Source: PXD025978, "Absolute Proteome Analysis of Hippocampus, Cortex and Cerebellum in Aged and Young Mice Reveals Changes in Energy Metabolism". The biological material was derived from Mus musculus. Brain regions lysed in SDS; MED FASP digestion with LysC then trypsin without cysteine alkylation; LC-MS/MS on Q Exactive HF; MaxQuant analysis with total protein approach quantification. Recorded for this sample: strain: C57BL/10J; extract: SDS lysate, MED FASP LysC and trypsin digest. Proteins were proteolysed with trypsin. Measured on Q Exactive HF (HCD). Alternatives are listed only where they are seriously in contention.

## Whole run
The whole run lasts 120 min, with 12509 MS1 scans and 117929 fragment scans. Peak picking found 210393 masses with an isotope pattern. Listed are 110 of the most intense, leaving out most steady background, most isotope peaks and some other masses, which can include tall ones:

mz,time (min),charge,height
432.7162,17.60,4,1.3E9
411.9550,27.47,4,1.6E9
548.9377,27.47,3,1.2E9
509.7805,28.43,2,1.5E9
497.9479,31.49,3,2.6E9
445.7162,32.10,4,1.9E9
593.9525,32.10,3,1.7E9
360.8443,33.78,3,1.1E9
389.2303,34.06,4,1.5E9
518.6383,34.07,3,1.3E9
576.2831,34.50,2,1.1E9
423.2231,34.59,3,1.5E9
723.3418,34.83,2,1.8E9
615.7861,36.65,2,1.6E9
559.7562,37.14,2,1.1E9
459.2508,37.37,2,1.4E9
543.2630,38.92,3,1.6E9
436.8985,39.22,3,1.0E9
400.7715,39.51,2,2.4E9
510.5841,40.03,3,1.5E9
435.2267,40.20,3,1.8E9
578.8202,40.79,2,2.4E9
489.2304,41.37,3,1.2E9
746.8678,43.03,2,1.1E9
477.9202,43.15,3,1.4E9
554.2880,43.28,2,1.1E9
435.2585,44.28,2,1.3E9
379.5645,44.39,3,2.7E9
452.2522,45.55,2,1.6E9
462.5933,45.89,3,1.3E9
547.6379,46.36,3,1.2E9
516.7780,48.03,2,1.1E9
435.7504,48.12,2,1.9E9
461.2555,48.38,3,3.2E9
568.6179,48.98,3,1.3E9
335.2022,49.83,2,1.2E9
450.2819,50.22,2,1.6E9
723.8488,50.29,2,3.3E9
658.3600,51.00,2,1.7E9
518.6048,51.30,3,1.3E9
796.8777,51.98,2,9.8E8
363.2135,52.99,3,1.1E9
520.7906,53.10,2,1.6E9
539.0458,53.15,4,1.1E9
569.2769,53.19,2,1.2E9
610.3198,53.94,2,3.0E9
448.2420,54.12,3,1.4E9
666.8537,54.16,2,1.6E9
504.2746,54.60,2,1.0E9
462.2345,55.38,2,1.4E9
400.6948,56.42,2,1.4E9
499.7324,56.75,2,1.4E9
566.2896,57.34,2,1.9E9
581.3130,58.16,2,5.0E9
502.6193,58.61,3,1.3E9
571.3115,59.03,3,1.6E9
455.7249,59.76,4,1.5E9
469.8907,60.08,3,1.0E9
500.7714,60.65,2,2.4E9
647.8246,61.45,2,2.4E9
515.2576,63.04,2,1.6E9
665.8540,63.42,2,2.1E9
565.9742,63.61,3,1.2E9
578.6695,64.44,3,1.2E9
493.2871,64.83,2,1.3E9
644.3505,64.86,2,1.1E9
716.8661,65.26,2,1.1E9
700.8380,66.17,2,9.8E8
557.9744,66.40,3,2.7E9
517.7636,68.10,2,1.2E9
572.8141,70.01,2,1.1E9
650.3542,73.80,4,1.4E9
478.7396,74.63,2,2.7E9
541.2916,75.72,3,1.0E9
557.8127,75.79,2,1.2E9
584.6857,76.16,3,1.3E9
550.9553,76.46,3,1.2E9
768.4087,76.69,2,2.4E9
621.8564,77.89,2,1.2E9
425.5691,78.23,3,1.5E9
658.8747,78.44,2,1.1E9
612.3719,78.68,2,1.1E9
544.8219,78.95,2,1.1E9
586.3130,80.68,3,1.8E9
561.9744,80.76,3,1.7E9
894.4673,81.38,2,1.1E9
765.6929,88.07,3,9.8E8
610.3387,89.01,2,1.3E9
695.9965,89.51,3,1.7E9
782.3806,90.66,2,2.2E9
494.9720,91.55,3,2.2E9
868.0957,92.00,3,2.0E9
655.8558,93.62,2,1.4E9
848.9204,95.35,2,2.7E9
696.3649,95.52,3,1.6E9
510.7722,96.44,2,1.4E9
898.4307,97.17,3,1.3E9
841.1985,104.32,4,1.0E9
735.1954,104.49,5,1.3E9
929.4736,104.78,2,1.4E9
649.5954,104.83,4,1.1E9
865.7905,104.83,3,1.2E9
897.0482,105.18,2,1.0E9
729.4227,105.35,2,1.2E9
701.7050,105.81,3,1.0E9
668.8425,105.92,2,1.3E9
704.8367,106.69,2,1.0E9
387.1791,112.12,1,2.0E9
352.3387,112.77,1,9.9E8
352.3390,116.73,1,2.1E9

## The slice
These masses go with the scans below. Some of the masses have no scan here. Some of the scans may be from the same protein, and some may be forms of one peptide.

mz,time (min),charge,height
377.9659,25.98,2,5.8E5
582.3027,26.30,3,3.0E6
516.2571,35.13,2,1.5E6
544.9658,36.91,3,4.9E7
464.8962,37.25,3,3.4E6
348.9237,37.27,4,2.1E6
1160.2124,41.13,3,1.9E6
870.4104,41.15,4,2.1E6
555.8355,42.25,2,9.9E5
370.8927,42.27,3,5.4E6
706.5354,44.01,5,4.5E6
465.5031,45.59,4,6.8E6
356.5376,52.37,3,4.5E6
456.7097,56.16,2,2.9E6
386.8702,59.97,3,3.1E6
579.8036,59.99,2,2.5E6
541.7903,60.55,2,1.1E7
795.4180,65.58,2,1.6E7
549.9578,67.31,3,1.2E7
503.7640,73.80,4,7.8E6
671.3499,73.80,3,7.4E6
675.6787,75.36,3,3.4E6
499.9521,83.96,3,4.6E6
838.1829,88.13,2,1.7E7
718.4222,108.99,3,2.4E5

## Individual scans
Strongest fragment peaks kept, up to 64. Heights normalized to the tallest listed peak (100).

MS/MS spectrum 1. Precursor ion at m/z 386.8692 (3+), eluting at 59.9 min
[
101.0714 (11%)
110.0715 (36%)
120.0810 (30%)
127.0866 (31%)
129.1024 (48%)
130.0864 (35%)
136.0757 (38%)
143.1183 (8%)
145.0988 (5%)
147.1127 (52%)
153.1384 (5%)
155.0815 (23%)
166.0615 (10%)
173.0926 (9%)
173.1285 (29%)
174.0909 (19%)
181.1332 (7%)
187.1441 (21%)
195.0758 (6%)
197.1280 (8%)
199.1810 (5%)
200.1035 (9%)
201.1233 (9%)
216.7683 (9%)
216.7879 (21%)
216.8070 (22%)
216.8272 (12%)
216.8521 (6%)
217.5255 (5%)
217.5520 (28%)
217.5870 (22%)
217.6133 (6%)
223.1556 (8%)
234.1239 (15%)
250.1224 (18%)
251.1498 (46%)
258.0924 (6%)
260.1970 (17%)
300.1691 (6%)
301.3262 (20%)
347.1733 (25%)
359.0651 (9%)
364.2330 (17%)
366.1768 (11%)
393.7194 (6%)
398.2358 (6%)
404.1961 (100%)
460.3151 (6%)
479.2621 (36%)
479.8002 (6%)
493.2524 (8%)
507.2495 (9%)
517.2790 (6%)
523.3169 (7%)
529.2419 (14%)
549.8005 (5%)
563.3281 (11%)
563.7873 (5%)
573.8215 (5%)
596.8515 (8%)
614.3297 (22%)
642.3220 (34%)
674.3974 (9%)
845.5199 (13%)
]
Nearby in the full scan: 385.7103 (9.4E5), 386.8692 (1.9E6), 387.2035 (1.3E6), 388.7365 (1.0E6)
Ions assigned:
110.0715 immonium H
127.0866 internal-GP-CO
129.1024 y(1)-H2O
130.0864 y(1)-NH3
136.0757 immonium Y
147.1127 y(1)
155.0815 internal-GP
174.0909 y(3)^2+
223.1556 a(2)
250.1224 y(2)
251.1498 b(2)
258.0924 internal-GPC
347.1733 y(3)
364.2330 b(3)
366.1768 internal-HLD
404.1961 y(4)
479.2621 b(4)
517.2790 y(5)
529.2419 internal-HLDY
614.3297 a(5)
642.3220 b(5)
Assignment: LHLDYIGPCK, high

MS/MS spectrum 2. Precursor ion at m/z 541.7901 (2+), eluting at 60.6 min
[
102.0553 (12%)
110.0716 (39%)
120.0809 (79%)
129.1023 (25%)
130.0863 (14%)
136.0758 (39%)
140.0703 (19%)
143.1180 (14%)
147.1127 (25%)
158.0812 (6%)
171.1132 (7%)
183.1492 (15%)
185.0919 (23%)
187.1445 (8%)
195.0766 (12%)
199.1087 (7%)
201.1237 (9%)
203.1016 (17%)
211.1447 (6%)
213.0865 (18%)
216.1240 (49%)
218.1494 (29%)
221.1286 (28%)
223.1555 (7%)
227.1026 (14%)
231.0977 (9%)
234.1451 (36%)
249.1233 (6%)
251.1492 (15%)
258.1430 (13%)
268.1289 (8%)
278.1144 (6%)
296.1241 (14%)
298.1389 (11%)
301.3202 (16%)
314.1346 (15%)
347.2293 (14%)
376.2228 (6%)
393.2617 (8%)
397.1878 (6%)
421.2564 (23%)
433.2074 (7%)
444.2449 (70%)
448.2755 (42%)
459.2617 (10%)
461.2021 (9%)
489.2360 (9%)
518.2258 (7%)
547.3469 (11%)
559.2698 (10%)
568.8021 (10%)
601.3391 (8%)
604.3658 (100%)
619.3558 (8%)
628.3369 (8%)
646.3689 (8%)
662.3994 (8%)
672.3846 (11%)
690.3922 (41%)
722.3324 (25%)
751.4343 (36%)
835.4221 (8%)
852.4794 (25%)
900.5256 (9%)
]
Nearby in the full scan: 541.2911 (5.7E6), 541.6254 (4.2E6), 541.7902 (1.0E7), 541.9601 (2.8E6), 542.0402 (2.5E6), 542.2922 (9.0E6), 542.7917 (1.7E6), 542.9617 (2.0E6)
Ions assigned:
102.0553 a(1)
120.0809 immonium F
129.1023 y(1)-H2O
130.0863 y(1)-NH3
147.1127 y(1)
203.1016 a(2)
213.0865 b(2)-H2O
231.0977 b(2)
234.1451 y(2)
258.1430 internal-GVT
314.1346 b(3)-H2O
347.2293 y(3)
376.2228 y(7)^2+
448.2755 y(4)
461.2021 b(4)-H2O
518.2258 b(5)-H2O
547.3469 y(5)
604.3658 y(6)
751.4343 y(7)
852.4794 y(8)
Assignment: ETTFGVTLSK, high
Probable second peptide in the scan: AVLHPTAPLYDPEAK, charge 3, m/z 541.29; its peaks: b(2) 171.1132, y(2) 218.1494, b(4) 421.2564, y(4) 444.2449, y(5) 559.2698, b(6) 619.3558, b(7) 690.3922, y(6) 722.3324, y(7) 835.4221, b(9) 900.5256

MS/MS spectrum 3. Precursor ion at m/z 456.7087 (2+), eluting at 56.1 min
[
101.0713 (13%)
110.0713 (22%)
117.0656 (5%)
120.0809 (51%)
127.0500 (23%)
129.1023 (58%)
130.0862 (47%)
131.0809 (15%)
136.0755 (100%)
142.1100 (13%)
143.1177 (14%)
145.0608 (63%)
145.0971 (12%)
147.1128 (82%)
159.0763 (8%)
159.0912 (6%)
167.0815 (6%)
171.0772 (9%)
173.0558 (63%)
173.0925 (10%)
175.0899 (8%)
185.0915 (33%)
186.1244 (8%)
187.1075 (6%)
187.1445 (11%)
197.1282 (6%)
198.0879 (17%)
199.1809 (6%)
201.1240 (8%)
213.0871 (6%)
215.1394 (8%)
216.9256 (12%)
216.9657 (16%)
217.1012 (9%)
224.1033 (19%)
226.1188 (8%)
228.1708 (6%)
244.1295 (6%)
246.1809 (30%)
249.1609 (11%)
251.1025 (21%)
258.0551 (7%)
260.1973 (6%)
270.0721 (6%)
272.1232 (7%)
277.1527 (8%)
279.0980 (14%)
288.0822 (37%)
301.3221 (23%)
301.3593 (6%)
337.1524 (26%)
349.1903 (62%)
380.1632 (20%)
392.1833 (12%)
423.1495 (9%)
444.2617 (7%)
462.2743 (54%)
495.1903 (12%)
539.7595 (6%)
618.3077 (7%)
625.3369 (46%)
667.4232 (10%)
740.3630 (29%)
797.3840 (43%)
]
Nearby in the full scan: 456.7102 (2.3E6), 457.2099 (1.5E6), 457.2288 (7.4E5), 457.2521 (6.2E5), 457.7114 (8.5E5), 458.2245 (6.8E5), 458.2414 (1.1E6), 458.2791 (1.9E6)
Ions assigned:
129.1023 y(1)-H2O
130.0862 y(1)-NH3
136.0755 immonium Y
145.0608 a(2)
147.1128 y(1)
173.0558 b(2)
217.1012 internal-LC
228.1708 y(2)-H2O
246.1809 y(2)
249.1609 internal-YL-CO
251.1025 internal-DY-CO
270.0721 b(3)-H2O
277.1527 internal-YL
279.0980 internal-DY
288.0822 b(3)
349.1903 y(3)
380.1632 internal-YLC
392.1833 internal-DYL
444.2617 y(4)-H2O
462.2743 y(4)
495.1903 internal-DYLC
625.3369 y(5)
740.3630 y(6)
797.3840 y(7)
Assignment: N(+0.98)GDYLCVK, high

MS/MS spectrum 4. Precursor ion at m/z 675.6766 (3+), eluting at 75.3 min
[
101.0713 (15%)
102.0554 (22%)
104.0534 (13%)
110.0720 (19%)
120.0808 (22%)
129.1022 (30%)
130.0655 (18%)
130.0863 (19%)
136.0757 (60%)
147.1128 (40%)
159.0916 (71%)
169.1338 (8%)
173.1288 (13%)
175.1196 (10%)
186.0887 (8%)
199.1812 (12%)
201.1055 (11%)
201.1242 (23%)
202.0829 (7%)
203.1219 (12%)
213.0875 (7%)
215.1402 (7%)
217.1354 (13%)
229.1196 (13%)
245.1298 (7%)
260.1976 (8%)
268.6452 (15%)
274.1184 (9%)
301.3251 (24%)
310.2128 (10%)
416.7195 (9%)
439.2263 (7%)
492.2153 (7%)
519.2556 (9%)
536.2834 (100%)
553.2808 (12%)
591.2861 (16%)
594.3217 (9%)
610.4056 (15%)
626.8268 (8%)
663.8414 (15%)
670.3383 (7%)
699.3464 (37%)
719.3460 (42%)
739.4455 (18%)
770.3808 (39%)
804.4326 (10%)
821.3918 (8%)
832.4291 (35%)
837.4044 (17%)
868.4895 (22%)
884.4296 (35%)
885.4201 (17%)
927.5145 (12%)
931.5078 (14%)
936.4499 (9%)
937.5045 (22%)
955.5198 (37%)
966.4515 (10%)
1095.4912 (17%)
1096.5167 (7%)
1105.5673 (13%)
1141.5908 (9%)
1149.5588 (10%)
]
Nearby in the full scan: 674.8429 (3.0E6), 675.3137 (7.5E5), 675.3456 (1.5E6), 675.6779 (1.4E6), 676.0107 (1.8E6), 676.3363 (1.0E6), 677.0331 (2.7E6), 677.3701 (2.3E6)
Ions assigned:
102.0554 immonium E
136.0757 immonium Y
159.0916 immonium W
175.1196 y(1)
186.0887 internal-NA
201.1242 internal-VE-CO
229.1196 internal-VE
268.6452 y(4)^2+
274.1184 internal-SW
439.2263 y(3)
519.2556 y(4)-NH3
536.2834 y(4)
610.4056 b(6)
663.8414 b(12)^2+
699.3464 y(5)
739.4455 b(7)
770.3808 y(6)
868.4895 b(8)
884.4296 y(7)
885.4201 y(14)^2+
937.5045 b(9)-H2O
955.5198 b(9)
1141.5908 b(10)
Assignment: AALRVVEESWNAYPYTR, high

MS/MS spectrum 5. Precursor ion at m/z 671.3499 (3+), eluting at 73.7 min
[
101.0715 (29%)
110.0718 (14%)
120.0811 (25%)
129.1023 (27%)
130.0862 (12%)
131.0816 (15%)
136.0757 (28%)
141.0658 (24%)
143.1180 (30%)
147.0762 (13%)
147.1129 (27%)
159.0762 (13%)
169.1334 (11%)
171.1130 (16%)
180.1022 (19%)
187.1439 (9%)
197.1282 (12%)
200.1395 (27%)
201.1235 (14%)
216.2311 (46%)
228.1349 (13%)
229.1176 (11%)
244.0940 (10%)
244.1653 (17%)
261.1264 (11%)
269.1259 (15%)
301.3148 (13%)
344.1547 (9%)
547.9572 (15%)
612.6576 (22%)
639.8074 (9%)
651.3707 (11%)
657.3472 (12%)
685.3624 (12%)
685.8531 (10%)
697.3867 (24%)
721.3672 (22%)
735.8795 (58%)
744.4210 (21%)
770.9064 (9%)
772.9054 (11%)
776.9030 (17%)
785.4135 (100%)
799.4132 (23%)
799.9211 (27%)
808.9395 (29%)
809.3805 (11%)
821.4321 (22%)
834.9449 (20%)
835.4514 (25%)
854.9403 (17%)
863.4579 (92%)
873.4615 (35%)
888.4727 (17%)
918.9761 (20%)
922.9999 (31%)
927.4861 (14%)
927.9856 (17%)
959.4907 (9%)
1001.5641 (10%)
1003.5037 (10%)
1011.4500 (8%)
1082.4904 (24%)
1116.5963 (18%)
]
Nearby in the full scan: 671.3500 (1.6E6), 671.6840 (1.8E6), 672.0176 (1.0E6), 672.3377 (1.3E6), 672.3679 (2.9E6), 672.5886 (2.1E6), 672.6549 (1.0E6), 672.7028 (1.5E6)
Ions assigned:
101.0715 immonium Q
120.0811 immonium F
129.1023 y(1)-H2O
130.0862 y(1)-NH3
131.0816 a(2)
141.0658 b(2)-H2O
147.1129 y(1)
159.0762 b(2)
269.1259 b(3)-H2O
344.1547 b(4)
735.8795 y(11)^2+
776.9030 y(12)-NH3^2+
785.4135 y(12)^2+
834.9449 y(13)^2+
835.4514 y(13)^2+ isotope
854.9403 y(14)-NH3^2+
863.4579 y(14)^2+
918.9761 y(15)-NH3^2+
927.4861 y(15)^2+
927.9856 y(15)^2+ isotope
Assignment: GTQGVVTNFEIFRMREK, fairly high

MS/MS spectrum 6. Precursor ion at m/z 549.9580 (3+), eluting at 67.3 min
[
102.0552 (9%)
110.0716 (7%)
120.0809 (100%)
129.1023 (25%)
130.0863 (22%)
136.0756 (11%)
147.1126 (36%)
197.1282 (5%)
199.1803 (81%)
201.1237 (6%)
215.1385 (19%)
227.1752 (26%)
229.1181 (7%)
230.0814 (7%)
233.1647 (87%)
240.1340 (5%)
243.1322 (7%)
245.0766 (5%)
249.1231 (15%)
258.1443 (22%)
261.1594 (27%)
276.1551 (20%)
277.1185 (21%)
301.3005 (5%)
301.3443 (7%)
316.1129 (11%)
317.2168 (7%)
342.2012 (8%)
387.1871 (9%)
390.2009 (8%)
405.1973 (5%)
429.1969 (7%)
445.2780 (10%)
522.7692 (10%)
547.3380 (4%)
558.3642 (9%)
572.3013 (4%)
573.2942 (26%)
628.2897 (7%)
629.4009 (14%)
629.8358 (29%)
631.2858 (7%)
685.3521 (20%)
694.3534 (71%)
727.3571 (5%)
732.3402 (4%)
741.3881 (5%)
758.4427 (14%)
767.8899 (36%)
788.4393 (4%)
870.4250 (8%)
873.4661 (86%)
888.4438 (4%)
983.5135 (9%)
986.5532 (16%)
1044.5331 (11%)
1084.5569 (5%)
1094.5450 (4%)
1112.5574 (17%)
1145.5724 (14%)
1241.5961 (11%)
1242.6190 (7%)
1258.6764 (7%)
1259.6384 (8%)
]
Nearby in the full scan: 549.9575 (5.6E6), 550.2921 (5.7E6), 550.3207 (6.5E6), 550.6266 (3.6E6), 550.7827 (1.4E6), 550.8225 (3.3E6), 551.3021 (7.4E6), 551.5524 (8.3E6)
Ions assigned:
102.0552 immonium E
120.0809 immonium F
129.1023 y(1)-H2O
130.0863 y(1)-NH3
147.1126 y(1)
197.1282 internal-LT-H2O
215.1385 internal-LT
233.1647 a(2)
243.1322 internal-EL
249.1231 internal-FE-CO
258.1443 y(2)-H2O
261.1594 b(2)
276.1551 y(2)
277.1185 internal-FE
387.1871 y(3)-H2O
390.2009 b(3)
405.1973 y(3)
522.7692 y(9)^2+
573.2942 y(10)^2+
629.8358 y(11)^2+
631.2858 y(5)
685.3521 y(12)-H2O^2+
694.3534 y(12)^2+
732.3402 y(6)
767.8899 y(13)^2+
870.4250 y(7)-H2O
888.4438 y(7)
1044.5331 y(9)
1145.5724 y(10)
1258.6764 y(11)
Assignment: LFELTGVRTPEEEK, high
Probable second peptide in the scan: LLDEAIQAVK, charge 2, m/z 550.32; its peaks: b(2) 227.1752, y(3) 317.2168, b(3) 342.2012, y(4) 445.2780, y(5) 558.3642, y(6) 629.4009, y(7) 758.4427, y(8) 873.4661, y(9) 986.5532

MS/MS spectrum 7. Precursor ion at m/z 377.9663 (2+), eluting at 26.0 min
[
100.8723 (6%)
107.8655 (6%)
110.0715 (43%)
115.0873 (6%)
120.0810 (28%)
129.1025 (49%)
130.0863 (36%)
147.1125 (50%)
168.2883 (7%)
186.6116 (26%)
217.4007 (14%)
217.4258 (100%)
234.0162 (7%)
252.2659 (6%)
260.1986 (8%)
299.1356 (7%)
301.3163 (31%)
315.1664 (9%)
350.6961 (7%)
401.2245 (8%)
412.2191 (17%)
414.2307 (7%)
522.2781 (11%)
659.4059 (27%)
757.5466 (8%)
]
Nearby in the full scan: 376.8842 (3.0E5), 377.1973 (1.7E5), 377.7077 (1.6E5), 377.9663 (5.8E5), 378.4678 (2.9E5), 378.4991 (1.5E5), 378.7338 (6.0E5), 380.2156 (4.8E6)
Ions assigned: -
Assignment: no peptide assigned

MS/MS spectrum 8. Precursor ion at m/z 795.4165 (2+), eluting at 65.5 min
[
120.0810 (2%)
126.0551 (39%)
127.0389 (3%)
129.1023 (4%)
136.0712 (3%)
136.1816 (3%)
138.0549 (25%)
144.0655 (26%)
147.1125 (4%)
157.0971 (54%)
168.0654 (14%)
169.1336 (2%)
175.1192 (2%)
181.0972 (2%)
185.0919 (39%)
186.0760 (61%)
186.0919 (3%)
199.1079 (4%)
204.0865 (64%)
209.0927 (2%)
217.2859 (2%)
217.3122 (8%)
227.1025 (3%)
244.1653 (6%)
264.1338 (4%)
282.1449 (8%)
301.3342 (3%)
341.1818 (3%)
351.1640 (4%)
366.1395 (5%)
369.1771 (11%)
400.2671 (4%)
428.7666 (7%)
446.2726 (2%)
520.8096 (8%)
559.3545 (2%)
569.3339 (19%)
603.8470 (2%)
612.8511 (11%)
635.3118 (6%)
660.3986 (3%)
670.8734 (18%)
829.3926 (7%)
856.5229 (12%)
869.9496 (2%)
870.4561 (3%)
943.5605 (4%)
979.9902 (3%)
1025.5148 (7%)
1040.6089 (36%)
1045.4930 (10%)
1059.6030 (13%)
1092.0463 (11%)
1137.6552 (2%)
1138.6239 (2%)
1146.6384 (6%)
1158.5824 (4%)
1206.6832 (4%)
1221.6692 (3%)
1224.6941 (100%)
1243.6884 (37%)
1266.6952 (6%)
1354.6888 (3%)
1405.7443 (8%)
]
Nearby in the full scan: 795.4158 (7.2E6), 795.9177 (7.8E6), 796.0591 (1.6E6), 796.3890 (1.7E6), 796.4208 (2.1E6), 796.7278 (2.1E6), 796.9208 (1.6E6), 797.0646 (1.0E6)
Ions assigned:
138.0549 ox HexNAc fragment
144.0655 ox HexNAc fragment
157.0971 a(2)
168.0654 ox HexNAc-2H2O
175.1192 y(1)
185.0919 b(2)
186.0760 ox HexNAc-H2O
204.0865 ox HexNAc
264.1338 b(3)-H2O
282.1449 b(3)
341.1818 a(4)
351.1640 b(4)-H2O
366.1395 ox HexHexNAc
369.1771 b(4)
428.7666 y(8)^2+
446.2726 y(4)
520.8096 y(10)^2+
559.3545 y(5)
569.3339 y(11)^2+
612.8511 Y0^2+
660.3986 y(6)
856.5229 y(8)
943.5605 y(9)
1040.6089 y(10)
1137.6552 y(11)
1224.6941 Y0
Assignment: SPPSPVTLSIAR with O-linked sugar of composition HexNAc1Hex1 (+365.132 Da); the site is not settled, fairly high

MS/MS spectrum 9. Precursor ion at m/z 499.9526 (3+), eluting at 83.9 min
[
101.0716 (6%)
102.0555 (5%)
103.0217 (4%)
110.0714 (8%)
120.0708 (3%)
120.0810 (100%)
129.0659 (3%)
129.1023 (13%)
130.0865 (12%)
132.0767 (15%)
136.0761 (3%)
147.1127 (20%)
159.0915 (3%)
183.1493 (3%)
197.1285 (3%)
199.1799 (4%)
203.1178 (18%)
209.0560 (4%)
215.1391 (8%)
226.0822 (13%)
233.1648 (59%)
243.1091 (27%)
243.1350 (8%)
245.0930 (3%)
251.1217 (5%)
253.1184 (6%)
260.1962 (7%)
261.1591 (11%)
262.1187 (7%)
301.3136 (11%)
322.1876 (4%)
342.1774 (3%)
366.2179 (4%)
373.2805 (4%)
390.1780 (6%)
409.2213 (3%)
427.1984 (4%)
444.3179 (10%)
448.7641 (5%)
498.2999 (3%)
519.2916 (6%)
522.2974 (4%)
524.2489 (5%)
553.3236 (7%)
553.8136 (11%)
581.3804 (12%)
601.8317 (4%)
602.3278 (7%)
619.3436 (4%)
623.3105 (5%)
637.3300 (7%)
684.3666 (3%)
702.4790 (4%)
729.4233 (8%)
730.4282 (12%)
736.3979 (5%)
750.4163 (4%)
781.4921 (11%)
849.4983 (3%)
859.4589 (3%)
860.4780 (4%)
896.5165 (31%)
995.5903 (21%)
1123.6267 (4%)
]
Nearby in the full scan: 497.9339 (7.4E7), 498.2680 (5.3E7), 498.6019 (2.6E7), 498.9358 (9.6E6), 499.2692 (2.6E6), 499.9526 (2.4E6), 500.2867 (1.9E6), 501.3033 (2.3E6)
Ions assigned:
101.0716 immonium Q
110.0714 immonium H
120.0810 immonium F
129.1023 y(1)-H2O
130.0865 y(1)-NH3
147.1127 y(1)
233.1648 a(2)
243.1091 internal-NQ
260.1962 y(2)
261.1591 b(2)
262.1187 internal-FN
322.1876 internal-IHA
342.1774 internal-NQV
373.2805 y(3)
390.1780 internal-FNQ
409.2213 internal-SIHA
444.3179 y(4)
448.7641 y(8)^2+
498.2999 y(9)^2+
553.3236 y(10)-H2O^2+
553.8136 y(10)-NH3^2+
581.3804 y(5)
602.3278 b(5)
619.3436 y(11)^2+
684.3666 y(12)-NH3^2+
781.4921 y(7)
896.5165 y(8)
995.5903 y(9)
Assignment: LFNQVDSIHALLK, high

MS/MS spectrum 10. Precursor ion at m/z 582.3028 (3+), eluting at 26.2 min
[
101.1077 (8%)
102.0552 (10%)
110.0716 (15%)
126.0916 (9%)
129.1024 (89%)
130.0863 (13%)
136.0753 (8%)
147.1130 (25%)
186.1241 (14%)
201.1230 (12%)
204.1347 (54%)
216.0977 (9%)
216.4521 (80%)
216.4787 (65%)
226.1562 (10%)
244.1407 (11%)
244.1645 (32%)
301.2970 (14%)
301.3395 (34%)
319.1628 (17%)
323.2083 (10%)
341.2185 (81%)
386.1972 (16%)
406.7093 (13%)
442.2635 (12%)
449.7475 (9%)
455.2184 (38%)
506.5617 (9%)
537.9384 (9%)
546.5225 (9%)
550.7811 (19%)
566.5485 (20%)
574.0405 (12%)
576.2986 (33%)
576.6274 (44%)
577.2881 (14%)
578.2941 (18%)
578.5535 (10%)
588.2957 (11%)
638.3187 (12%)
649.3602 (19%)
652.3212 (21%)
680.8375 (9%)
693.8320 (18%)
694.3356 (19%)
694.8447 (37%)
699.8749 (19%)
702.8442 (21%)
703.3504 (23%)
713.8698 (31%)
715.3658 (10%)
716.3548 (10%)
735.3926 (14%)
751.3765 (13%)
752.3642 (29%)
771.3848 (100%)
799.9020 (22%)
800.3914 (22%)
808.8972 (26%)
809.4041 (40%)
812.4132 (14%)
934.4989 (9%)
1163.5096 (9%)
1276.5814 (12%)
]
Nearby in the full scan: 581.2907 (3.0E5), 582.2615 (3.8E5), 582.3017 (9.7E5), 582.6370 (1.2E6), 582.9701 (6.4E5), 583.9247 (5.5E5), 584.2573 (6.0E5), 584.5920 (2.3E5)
Ions assigned:
101.1077 a(1)
102.0552 immonium E
129.1024 y(1)-H2O
130.0863 y(1)-NH3
136.0753 immonium Y
147.1130 y(1)
226.1562 y(2)-H2O
244.1645 y(2)
323.2083 y(3)-H2O
341.2185 y(3)
406.7093 y(8)^2+
442.2635 y(4)
576.2986 precursor-H2O^3+
576.6274 precursor-NH3^3+
652.3212 b(11)^2+
693.8320 b(12)-H2O^2+
694.3356 b(12)-NH3^2+
694.8447 y(12)^2+
702.8442 b(12)^2+
703.3504 b(12)^2+ isotope
715.3658 y(7)
751.3765 b(13)^2+
752.3642 y(13)^2+
799.9020 b(14)^2+
800.3914 y(14)-NH3^2+
808.8972 y(14)^2+
809.4041 y(14)^2+ isotope
812.4132 y(8)
Assignment: KLDQREYPGSETPPK, high

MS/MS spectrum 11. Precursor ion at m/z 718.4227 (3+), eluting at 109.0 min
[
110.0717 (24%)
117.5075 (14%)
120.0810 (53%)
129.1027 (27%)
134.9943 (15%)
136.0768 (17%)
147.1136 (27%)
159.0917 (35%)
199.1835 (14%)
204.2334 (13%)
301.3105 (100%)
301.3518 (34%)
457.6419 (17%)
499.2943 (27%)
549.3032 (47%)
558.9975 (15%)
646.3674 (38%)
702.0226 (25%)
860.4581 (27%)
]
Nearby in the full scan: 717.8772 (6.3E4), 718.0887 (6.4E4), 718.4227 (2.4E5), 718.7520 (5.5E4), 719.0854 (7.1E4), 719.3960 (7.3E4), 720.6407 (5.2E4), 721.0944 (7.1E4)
Ions assigned: -
Assignment: none found

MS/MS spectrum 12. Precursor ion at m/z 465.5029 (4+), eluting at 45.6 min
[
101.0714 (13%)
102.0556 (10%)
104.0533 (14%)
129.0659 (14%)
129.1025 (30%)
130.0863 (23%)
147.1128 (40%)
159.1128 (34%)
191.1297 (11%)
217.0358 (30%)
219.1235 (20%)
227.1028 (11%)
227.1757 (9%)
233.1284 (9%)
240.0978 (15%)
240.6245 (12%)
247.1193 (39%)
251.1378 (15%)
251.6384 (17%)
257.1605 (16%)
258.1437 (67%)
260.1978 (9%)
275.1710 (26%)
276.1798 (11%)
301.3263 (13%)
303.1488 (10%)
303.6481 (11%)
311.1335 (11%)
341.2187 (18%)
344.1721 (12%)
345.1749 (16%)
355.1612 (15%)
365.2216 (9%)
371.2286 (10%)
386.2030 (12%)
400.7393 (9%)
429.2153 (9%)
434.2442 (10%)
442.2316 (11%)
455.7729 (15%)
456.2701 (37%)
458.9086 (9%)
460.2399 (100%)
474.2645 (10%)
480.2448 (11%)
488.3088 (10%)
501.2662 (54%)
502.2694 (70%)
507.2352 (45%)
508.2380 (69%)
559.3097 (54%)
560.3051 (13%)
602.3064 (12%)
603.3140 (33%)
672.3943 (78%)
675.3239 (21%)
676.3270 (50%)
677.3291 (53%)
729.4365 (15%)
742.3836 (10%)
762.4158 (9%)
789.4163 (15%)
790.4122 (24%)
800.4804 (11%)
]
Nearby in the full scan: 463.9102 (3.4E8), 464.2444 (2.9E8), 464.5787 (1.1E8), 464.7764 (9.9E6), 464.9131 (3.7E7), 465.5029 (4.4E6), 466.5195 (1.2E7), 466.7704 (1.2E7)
Ions assigned:
101.0714 immonium Q
102.0556 immonium E
104.0533 immonium M
129.1025 y(1)-H2O
130.0863 y(1)-NH3
147.1128 y(1)
159.1128 a(2)
365.2216 y(7)^2+
400.7393 y(8)^2+
729.4365 y(7)
800.4804 y(8)
Assignment: SVQRGSLAEMAGLQAGRK, low

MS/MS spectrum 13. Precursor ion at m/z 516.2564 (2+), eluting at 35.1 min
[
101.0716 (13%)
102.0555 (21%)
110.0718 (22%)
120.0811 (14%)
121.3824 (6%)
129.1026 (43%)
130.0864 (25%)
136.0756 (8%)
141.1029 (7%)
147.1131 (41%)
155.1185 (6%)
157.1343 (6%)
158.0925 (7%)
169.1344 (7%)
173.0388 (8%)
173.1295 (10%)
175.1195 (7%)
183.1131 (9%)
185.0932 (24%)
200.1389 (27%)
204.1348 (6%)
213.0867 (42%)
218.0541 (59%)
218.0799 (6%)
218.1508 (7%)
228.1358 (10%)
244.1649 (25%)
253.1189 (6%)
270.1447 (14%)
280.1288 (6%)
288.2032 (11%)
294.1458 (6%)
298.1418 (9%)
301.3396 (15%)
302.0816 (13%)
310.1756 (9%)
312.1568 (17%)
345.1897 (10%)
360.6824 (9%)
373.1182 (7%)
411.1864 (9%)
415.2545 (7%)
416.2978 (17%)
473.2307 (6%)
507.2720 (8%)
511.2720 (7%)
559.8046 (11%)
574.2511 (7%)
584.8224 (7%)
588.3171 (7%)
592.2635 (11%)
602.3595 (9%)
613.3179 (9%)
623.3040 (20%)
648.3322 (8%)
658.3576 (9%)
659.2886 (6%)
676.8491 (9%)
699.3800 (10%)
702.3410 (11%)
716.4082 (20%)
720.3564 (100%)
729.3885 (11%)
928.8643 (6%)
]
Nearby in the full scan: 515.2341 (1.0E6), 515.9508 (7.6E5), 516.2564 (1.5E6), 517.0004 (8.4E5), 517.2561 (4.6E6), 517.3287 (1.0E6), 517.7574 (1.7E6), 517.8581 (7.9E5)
Ions assigned:
102.0555 immonium E
129.1026 y(1)-H2O
130.0864 y(1)-NH3
136.0756 immonium Y
147.1131 y(1)
185.0932 a(2)
213.0867 b(2)
294.1458 b(3)-H2O
310.1756 y(2)
312.1568 b(3)
360.6824 y(6)^2+
411.1864 internal-PPSE
574.2511 internal-PPSEY
623.3040 y(5)
702.3410 y(6)-H2O
720.3564 y(6)
Assignment: DPVPPSEYK, medium

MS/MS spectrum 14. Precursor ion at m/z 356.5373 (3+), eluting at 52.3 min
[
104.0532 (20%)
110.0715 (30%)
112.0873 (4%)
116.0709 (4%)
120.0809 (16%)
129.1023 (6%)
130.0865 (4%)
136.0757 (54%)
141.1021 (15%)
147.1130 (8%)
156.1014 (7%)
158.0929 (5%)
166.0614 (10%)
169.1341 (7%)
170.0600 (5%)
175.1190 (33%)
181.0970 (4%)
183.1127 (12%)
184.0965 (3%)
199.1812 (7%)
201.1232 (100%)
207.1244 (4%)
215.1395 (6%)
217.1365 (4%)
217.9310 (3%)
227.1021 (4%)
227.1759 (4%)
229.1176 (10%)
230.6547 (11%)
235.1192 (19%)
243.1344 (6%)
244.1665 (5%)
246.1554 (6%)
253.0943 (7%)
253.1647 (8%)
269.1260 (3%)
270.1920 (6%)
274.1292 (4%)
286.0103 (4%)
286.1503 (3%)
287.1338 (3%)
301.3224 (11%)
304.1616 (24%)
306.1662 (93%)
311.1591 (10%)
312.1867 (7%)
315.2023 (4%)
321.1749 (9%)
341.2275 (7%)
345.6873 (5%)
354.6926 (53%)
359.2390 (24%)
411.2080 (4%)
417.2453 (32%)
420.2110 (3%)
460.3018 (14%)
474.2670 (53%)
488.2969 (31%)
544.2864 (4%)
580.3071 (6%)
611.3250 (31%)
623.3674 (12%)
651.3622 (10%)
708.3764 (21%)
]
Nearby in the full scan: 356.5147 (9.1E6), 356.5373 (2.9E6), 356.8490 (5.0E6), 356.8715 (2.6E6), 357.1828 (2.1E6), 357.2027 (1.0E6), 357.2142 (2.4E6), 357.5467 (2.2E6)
Ions assigned:
112.0873 immonium R-NH3
120.0809 immonium F
136.0757 immonium Y
158.0929 y(1)-NH3
175.1190 y(1)
253.1647 b(2)-NH3
270.1920 b(2)
286.1503 y(2)-H2O
287.1338 y(2)-NH3
304.1616 y(2)
341.2275 b(3)
417.2453 y(3)
460.3018 a(4)
488.2969 b(4)
580.3071 y(4)
623.3674 a(5)
651.3622 b(5)
Assignment: LRAFYLER, high
Probable second peptide in the scan: DLMPHDLAR, charge 3, m/z 356.51; its peaks: b(2) 229.1176, y(2) 246.1554, y(3) 359.2390, y(4) 474.2670, y(5) 611.3250, y(6) 708.3764

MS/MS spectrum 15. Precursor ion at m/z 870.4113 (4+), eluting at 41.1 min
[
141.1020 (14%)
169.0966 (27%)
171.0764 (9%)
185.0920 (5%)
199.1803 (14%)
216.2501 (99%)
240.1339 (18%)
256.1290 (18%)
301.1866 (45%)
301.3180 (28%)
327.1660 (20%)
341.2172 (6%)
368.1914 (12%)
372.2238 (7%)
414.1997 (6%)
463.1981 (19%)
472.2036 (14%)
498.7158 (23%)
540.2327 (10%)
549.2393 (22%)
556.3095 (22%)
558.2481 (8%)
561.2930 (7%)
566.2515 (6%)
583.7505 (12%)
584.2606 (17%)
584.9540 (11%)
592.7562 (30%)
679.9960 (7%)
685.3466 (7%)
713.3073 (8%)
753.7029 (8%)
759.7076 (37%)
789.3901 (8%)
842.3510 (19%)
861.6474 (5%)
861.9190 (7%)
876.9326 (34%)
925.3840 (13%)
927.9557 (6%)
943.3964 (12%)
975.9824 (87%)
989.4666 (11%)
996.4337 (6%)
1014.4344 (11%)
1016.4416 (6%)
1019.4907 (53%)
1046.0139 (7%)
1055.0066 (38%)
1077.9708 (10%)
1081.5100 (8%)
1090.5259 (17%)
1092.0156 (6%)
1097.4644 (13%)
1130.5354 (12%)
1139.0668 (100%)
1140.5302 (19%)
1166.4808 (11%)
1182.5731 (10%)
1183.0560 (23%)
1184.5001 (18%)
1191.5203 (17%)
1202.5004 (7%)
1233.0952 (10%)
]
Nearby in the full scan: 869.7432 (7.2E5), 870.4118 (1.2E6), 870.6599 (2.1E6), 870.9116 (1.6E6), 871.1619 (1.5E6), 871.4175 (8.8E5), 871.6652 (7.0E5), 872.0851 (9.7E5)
Ions assigned:
141.1020 a(2)
169.0966 b(2)
185.0920 internal-SP
240.1339 b(3)
256.1290 internal-SPA
301.1866 y(3)
327.1660 internal-TPQ
368.1914 b(4)
372.2238 y(4)
414.1997 internal-TPQS
556.3095 y(6)
566.2515 b(6)-H2O
584.2606 b(6)
584.9540 y(17)^3+
679.9960 y(20)^3+
685.3466 y(7)
713.3073 b(7)
759.7076 y(23)^3+
842.3510 b(8)
876.9326 y(17)^2+
925.3840 b(9)-H2O
943.3964 b(9)
975.9824 y(19)^2+
996.4337 b(10)-H2O
1014.4344 b(10)
1019.4907 y(20)^2+
1046.0139 y(21)-H2O^2+
1055.0066 y(21)^2+
1090.5259 y(22)^2+
1097.4644 b(11)-H2O
1130.5354 y(23)-NH3^2+
1139.0668 y(23)^2+
1182.5731 y(24)^2+
1184.5001 b(12)-H2O
1202.5004 b(12)
1233.0952 y(25)^2+
Assignment: PAAQSEEETATSPAASPTPQSAERSPSQEPSAPGK, high

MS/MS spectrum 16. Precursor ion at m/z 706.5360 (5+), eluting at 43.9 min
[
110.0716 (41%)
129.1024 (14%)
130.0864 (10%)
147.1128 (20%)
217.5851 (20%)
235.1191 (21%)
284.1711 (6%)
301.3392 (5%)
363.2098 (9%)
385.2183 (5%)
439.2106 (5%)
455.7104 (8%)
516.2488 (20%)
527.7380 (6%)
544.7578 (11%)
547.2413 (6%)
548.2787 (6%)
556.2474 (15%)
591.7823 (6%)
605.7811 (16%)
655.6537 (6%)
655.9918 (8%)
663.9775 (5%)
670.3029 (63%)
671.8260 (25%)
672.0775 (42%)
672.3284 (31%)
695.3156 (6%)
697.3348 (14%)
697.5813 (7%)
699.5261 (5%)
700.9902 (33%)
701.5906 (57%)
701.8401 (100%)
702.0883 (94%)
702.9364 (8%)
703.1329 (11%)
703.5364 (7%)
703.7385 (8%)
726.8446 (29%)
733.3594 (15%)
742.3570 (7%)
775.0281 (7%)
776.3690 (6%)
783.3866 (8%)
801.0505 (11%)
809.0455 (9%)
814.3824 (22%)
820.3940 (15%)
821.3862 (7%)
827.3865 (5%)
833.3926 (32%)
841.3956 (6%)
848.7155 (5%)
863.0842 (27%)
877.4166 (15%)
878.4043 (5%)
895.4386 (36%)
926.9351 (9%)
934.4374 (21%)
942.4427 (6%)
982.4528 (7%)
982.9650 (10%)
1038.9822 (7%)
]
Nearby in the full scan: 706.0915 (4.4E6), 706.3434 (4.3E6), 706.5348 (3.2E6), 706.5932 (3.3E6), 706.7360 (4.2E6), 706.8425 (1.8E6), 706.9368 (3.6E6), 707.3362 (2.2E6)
Ions assigned:
110.0716 immonium H
129.1024 y(1)-H2O
130.0864 y(1)-NH3
147.1128 y(1)
284.1711 y(2)
385.2183 y(3)
439.2106 y(8)^2+
455.7104 b(8)^2+
516.2488 y(10)^2+
527.7380 b(10)^2+
544.7578 y(11)^2+
547.2413 b(11)-H2O^2+
548.2787 y(4)
556.2474 b(11)^2+
605.7811 b(12)^2+
655.6537 b(18)^3+
655.9918 b(18)^3+ isotope
670.3029 b(13)^2+
702.9364 precursor-H2O^5+
703.1329 precursor-NH3^5+
726.8446 b(14)^2+
733.3594 y(6)
742.3570 b(20)^3+
783.3866 b(15)^2+
814.3824 b(22)^3+
820.3940 y(7)
833.3926 b(23)^3+
877.4166 y(8)
934.4374 y(9)
982.4528 y(18)^2+
1038.9822 y(19)^2+
Assignment: SRNETHGQGSGVEILENRPYTDGPGGSGQYTHK, high

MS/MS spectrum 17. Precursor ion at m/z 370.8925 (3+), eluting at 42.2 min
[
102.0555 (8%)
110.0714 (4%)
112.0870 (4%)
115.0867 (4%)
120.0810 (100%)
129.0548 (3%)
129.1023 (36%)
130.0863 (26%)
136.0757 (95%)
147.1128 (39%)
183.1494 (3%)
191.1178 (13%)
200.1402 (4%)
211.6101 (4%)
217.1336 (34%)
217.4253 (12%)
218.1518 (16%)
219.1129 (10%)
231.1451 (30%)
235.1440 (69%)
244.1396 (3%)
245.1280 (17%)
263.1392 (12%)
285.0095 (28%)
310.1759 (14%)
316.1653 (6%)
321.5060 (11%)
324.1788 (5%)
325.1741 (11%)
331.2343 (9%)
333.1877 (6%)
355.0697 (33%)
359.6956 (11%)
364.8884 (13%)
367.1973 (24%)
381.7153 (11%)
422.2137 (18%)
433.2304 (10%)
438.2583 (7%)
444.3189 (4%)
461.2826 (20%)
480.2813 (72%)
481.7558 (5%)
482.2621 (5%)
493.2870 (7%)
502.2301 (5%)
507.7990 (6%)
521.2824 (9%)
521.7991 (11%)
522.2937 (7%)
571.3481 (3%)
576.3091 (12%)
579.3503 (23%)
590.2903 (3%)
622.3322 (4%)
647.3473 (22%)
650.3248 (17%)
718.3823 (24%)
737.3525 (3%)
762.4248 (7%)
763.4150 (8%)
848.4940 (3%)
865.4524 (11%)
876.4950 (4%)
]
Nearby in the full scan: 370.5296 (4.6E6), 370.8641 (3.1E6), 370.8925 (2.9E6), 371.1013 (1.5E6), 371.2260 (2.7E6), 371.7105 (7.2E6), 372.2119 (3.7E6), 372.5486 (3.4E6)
Ions assigned:
102.0555 immonium E
112.0870 immonium R-NH3
129.1023 y(1)-H2O
130.0863 y(1)-NH3
147.1128 y(1)
200.1402 y(2)-H2O
211.6101 b(4)-NH3^2+
218.1518 y(2)
325.1741 b(6)-H2O^2+
331.2343 y(3)
364.8884 precursor-H2O^3+
381.7153 b(7)-H2O^2+
422.2137 b(4)-NH3
438.2583 b(8)-H2O^2+
444.3189 y(4)
521.2824 b(5)-NH3
650.3248 b(6)-NH3
762.4248 b(7)-H2O
763.4150 b(7)-NH3
876.4950 b(8)-NH3
Assignment: QGPRVEILAK, fairly high

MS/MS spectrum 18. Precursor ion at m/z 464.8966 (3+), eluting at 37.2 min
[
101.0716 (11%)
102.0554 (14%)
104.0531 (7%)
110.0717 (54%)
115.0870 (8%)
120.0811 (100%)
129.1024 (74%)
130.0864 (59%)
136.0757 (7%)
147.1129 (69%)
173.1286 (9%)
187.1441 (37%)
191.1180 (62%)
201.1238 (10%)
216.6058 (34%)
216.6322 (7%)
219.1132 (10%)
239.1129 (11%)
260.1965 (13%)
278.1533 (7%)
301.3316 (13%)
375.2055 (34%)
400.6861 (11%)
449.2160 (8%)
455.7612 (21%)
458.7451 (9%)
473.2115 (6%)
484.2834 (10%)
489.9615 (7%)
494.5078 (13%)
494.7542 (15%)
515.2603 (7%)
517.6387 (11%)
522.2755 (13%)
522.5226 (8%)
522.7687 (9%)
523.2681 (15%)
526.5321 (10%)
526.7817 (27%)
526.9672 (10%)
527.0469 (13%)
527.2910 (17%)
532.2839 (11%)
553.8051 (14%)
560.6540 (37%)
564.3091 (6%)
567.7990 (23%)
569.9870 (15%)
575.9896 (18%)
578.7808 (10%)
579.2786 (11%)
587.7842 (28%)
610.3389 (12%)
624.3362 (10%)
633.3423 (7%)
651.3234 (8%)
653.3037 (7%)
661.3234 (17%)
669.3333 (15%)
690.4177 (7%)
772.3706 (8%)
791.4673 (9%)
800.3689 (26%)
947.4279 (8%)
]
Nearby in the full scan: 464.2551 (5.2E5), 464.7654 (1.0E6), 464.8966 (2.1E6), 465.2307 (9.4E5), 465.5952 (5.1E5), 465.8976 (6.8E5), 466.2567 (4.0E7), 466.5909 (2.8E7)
Ions assigned:
102.0554 immonium E
104.0531 immonium M
110.0717 immonium H
120.0811 immonium F
129.1024 y(1)-H2O
130.0864 y(1)-NH3
147.1129 y(1)
191.1180 a(2)
219.1132 b(2)
278.1533 y(2)
375.2055 y(3)
458.7451 y(7)^2+
522.2755 y(4)
523.2681 y(8)^2+
578.7808 y(9)-H2O^2+
579.2786 y(9)-NH3^2+
587.7842 y(9)^2+
661.3234 y(10)^2+
Assignment: AFEETRHFPMK, high

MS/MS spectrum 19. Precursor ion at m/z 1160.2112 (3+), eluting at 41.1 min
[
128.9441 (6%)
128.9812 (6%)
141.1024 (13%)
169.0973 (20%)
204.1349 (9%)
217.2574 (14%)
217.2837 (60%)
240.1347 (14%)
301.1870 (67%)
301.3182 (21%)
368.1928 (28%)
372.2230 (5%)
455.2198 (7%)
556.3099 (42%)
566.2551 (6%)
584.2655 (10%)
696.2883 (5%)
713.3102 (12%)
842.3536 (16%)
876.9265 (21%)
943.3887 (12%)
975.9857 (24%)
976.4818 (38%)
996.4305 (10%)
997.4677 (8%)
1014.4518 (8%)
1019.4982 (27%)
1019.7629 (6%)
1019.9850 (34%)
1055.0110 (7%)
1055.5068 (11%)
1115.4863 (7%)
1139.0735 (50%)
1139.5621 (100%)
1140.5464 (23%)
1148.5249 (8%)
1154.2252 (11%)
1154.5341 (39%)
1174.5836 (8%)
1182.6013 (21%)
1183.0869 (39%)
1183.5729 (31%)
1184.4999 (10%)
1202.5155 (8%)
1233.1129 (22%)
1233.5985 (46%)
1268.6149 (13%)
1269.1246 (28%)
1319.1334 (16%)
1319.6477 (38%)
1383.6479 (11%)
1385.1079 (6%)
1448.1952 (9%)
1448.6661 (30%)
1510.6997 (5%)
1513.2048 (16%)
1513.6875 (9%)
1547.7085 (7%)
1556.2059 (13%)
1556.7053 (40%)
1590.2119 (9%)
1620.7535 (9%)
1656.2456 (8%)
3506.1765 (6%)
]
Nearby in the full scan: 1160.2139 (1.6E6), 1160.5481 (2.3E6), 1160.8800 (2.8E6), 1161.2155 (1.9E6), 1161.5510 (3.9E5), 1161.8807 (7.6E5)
Same neutral mass as scan 15, in a different charge state and at about the same time. Shared peaks include scan 15's y(4), y(6), y(17)^2+, y(19)^2+, y(20)^2+, y(21)^2+, y(23)^2+ and y(25)^2+.
Ions assigned:
141.1024 a(2)
169.0973 b(2)
204.1349 y(2)
240.1347 b(3)
301.1870 y(3)
368.1928 b(4)
372.2230 y(4)
455.2198 b(5)
556.3099 y(6)
566.2551 b(6)-H2O
584.2655 b(6)
696.2883 b(7)-NH3
713.3102 b(7)
842.3536 b(8)
876.9265 y(17)^2+
943.3887 b(9)
975.9857 y(19)^2+
976.4818 y(19)^2+ isotope
996.4305 b(10)-H2O
1014.4518 b(10)
1019.4982 y(20)^2+
1055.0110 y(21)^2+
1055.5068 y(21)^2+ isotope
1115.4863 b(11)
1139.0735 y(23)^2+
1154.2252 precursor-H2O^3+
1154.5341 precursor-NH3^3+
1184.4999 b(12)-H2O
1202.5155 b(12)
1233.1129 y(25)^2+
1268.6149 y(26)^2+
1269.1246 y(26)^2+ isotope
1319.1334 y(27)^2+
1383.6479 y(28)^2+
1448.1952 y(29)^2+
1510.6997 b(30)^2+
1547.7085 y(31)-NH3^2+
1556.2059 y(31)^2+
1556.7053 y(31)^2+ isotope
Assignment: PAAQSEEETATSPAASPTPQSAERSPSQEPSAPGK, high

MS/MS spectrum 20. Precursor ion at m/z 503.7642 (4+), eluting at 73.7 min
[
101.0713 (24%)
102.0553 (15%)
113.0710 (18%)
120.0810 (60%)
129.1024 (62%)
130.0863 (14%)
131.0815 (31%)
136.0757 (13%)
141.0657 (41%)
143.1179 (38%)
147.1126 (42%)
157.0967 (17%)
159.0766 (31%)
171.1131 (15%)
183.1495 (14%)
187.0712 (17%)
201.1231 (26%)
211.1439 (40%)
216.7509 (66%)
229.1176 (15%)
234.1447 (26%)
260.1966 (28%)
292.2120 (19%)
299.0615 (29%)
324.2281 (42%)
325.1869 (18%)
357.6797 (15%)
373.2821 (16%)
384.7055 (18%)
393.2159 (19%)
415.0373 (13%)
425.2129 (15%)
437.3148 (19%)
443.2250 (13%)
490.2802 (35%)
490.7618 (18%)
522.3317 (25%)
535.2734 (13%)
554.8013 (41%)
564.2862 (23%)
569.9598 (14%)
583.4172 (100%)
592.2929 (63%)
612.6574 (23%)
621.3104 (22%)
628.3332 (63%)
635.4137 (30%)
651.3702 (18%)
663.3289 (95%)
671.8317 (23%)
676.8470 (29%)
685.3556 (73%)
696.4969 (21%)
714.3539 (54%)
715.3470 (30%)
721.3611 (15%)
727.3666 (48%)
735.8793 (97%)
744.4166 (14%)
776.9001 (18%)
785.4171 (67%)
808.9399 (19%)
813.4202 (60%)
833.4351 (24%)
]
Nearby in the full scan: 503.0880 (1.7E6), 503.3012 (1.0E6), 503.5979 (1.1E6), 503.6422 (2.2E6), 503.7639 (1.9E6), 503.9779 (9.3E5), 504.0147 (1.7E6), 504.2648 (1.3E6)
The same neutral mass as scan 5, at another charge and at about the same time. Shared peaks include that scan's b(2), y(1), y(11)^2+ and y(12)^2+.
Ions assigned:
101.0713 immonium Q
102.0553 immonium E
120.0810 immonium F
129.1024 y(1)-H2O
130.0863 y(1)-NH3
131.0815 a(2)
141.0657 b(2)-H2O
147.1126 y(1)
159.0766 b(2)
425.2129 b(5)-H2O
443.2250 b(5)
490.2802 y(7)^2+
554.8013 y(8)^2+
628.3332 y(9)^2+
676.8470 y(10)-NH3^2+
685.3556 y(10)^2+
727.3666 y(11)-NH3^2+
735.8793 y(11)^2+
776.9001 y(12)-NH3^2+
785.4171 y(12)^2+
Assignment: GTQGVVTNFEIFRMREK, high
Probable second peptide in the scan: VERQSNVLPIIIK, charge 3, m/z 503.64; its peaks: b(2) 229.1176, y(2) 260.1966, y(3) 373.2821, y(5) 583.4172, y(6) 696.4969, b(6) 714.3539, b(7) 813.4202

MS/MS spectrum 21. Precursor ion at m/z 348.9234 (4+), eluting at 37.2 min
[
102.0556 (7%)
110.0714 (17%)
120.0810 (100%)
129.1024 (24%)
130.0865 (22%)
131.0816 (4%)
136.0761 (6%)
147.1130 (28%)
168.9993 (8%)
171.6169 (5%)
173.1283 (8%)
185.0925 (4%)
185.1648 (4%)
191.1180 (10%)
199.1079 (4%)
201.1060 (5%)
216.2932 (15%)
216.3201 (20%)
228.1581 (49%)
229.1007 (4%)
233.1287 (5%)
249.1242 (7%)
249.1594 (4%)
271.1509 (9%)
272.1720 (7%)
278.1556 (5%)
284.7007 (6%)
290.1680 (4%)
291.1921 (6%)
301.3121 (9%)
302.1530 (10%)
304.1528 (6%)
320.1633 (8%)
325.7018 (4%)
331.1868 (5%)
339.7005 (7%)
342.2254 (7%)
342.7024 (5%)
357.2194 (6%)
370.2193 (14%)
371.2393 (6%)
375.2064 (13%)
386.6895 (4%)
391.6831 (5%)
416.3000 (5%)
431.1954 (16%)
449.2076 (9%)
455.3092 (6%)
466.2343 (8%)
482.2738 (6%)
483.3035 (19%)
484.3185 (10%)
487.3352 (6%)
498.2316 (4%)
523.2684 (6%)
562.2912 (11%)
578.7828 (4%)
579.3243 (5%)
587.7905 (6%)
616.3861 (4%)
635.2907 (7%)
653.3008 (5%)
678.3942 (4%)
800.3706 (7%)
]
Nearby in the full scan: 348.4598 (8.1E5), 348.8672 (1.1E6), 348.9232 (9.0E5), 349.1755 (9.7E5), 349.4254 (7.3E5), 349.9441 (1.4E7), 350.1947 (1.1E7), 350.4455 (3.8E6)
The same neutral mass as scan 18, in a different charge state and at about the same time. The peaks in common include scan 18's y(1), y(2), y(3), y(8)^2+ and y(9)^2+.
Ions assigned:
102.0556 immonium E
110.0714 immonium H
120.0810 immonium F
129.1024 y(1)-H2O
130.0865 y(1)-NH3
147.1130 y(1)
191.1180 a(2)
201.1060 b(2)-H2O
278.1556 y(2)
320.1633 a(3)
375.2064 y(3)
523.2684 y(8)^2+
578.7828 y(9)-H2O^2+
587.7905 y(9)^2+
Assignment: AFEETRHFPMK, high

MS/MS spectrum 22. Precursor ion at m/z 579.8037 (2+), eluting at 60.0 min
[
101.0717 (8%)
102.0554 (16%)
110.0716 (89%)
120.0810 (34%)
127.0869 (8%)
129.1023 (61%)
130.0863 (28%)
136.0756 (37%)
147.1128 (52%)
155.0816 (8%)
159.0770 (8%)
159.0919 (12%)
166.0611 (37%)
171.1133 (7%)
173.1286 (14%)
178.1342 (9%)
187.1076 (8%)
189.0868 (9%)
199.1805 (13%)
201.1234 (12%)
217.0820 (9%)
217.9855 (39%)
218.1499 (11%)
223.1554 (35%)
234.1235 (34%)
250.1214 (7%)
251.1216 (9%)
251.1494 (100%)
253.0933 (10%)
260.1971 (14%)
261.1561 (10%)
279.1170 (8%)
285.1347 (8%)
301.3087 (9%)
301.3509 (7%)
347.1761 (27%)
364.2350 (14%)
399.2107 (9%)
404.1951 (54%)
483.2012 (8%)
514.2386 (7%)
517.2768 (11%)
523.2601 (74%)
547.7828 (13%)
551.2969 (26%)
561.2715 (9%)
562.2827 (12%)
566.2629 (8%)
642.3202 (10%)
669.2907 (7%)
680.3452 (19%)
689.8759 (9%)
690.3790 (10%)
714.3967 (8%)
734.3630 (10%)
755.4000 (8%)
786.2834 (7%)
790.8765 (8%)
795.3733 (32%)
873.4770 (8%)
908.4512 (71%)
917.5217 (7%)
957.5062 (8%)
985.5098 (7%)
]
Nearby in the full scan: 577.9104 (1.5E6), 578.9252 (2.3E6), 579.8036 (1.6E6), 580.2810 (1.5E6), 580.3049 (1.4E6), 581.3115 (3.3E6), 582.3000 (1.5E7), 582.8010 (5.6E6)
Same neutral mass as scan 1, at another charge and at about the same time. Shared peaks include scan 1's b(2), b(3), b(5), y(1), y(2), y(3), y(4) and y(5).
Ions assigned:
110.0716 immonium H
127.0869 internal-GP-CO
129.1023 y(1)-H2O
130.0863 y(1)-NH3
136.0756 immonium Y
147.1128 y(1)
155.0816 internal-GP
171.1133 internal-IG
223.1554 a(2)
250.1214 y(2)
251.1494 b(2)
347.1761 y(3)
364.2350 b(3)
404.1951 y(4)
517.2768 y(5)
523.2601 y(9)^2+
642.3202 b(5)
680.3452 y(6)
755.4000 b(6)
795.3733 y(7)
908.4512 y(8)
Assignment: LHLDYIGPCK, high

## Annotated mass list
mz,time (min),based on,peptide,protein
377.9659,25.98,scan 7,unknown,-
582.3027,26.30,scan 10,KLDQREYPGSETPPK,Gria4
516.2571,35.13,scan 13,DPVPPSEYK (uncertain),"Pitpnm2, if the peptide is right"
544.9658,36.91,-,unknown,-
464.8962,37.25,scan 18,AFEETRHFPMK,Prex1
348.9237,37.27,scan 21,AFEETRHFPMK,Prex1
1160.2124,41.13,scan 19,PAAQSEEETATSPAASPTPQSAERSPSQEPSAPGK,Eif3b
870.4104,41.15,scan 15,PAAQSEEETATSPAASPTPQSAERSPSQEPSAPGK,Eif3b
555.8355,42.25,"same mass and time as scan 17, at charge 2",QGPRVEILAK,Prex1
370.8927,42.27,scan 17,QGPRVEILAK,Prex1
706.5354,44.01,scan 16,SRNETHGQGSGVEILENRPYTDGPGGSGQYTHK,Pitpnm2
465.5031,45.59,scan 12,SVQRGSLAEMAGLQAGRK (uncertain),"Prex1, if the peptide is right"
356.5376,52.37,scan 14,LRAFYLER,Prex1
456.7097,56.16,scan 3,N(+0.98)GDYLCVK,Eif3b
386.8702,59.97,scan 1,LHLDYIGPCK,Sparc
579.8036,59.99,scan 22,LHLDYIGPCK,Sparc
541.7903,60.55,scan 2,ETTFGVTLSK,Omg
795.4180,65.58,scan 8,"SPPSPVTLSIAR plus O-linked sugar of composition HexNAc1Hex1 (+365.132 Da), site not determined",Omg
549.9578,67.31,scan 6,LFELTGVRTPEEEK,Lman2l
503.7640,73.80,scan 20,GTQGVVTNFEIFRMREK,Eif3b
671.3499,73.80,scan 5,GTQGVVTNFEIFRMREK,Eif3b
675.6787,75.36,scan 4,AALRVVEESWNAYPYTR,Pitpnm2
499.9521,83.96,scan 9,LFNQVDSIHALLK,Prex1
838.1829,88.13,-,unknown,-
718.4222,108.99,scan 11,unknown,-

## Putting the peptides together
- Scans 2 and 8: 2 peptides of Oligodendrocyte-myelin glycoprotein (Omg, Q63912). These scans cover residues 311-320 and 373-384 of its 440 residues.
- Scans 3, 5, 15, 19 and 20: 3 peptides of Eukaryotic translation initiation factor 3 subunit B (Eif3b, Q8JZQ9). These scans cover residues 64-98, 511-518 and 525-541 of its 803 residues.
- Scans 4 and 16: 2 peptides of Membrane-associated phosphatidylinositol transfer protein 2 (Pitpnm2, Q6ZPQ6). These scans cover residues 29-61 and 80-96 of its 1335 residues. Scan 13 may belong here too.
- Scans 9, 14, 17, 18 and 21: 4 peptides of Phosphatidylinositol 3,4,5-trisphosphate-dependent Rac exchanger 1 protein (Prex1, Q69ZK0). These scans cover residues 1216-1228, 1235-1245, 1499-1506 and 1614-1623 of its 1650 residues. Scan 12 may belong here too.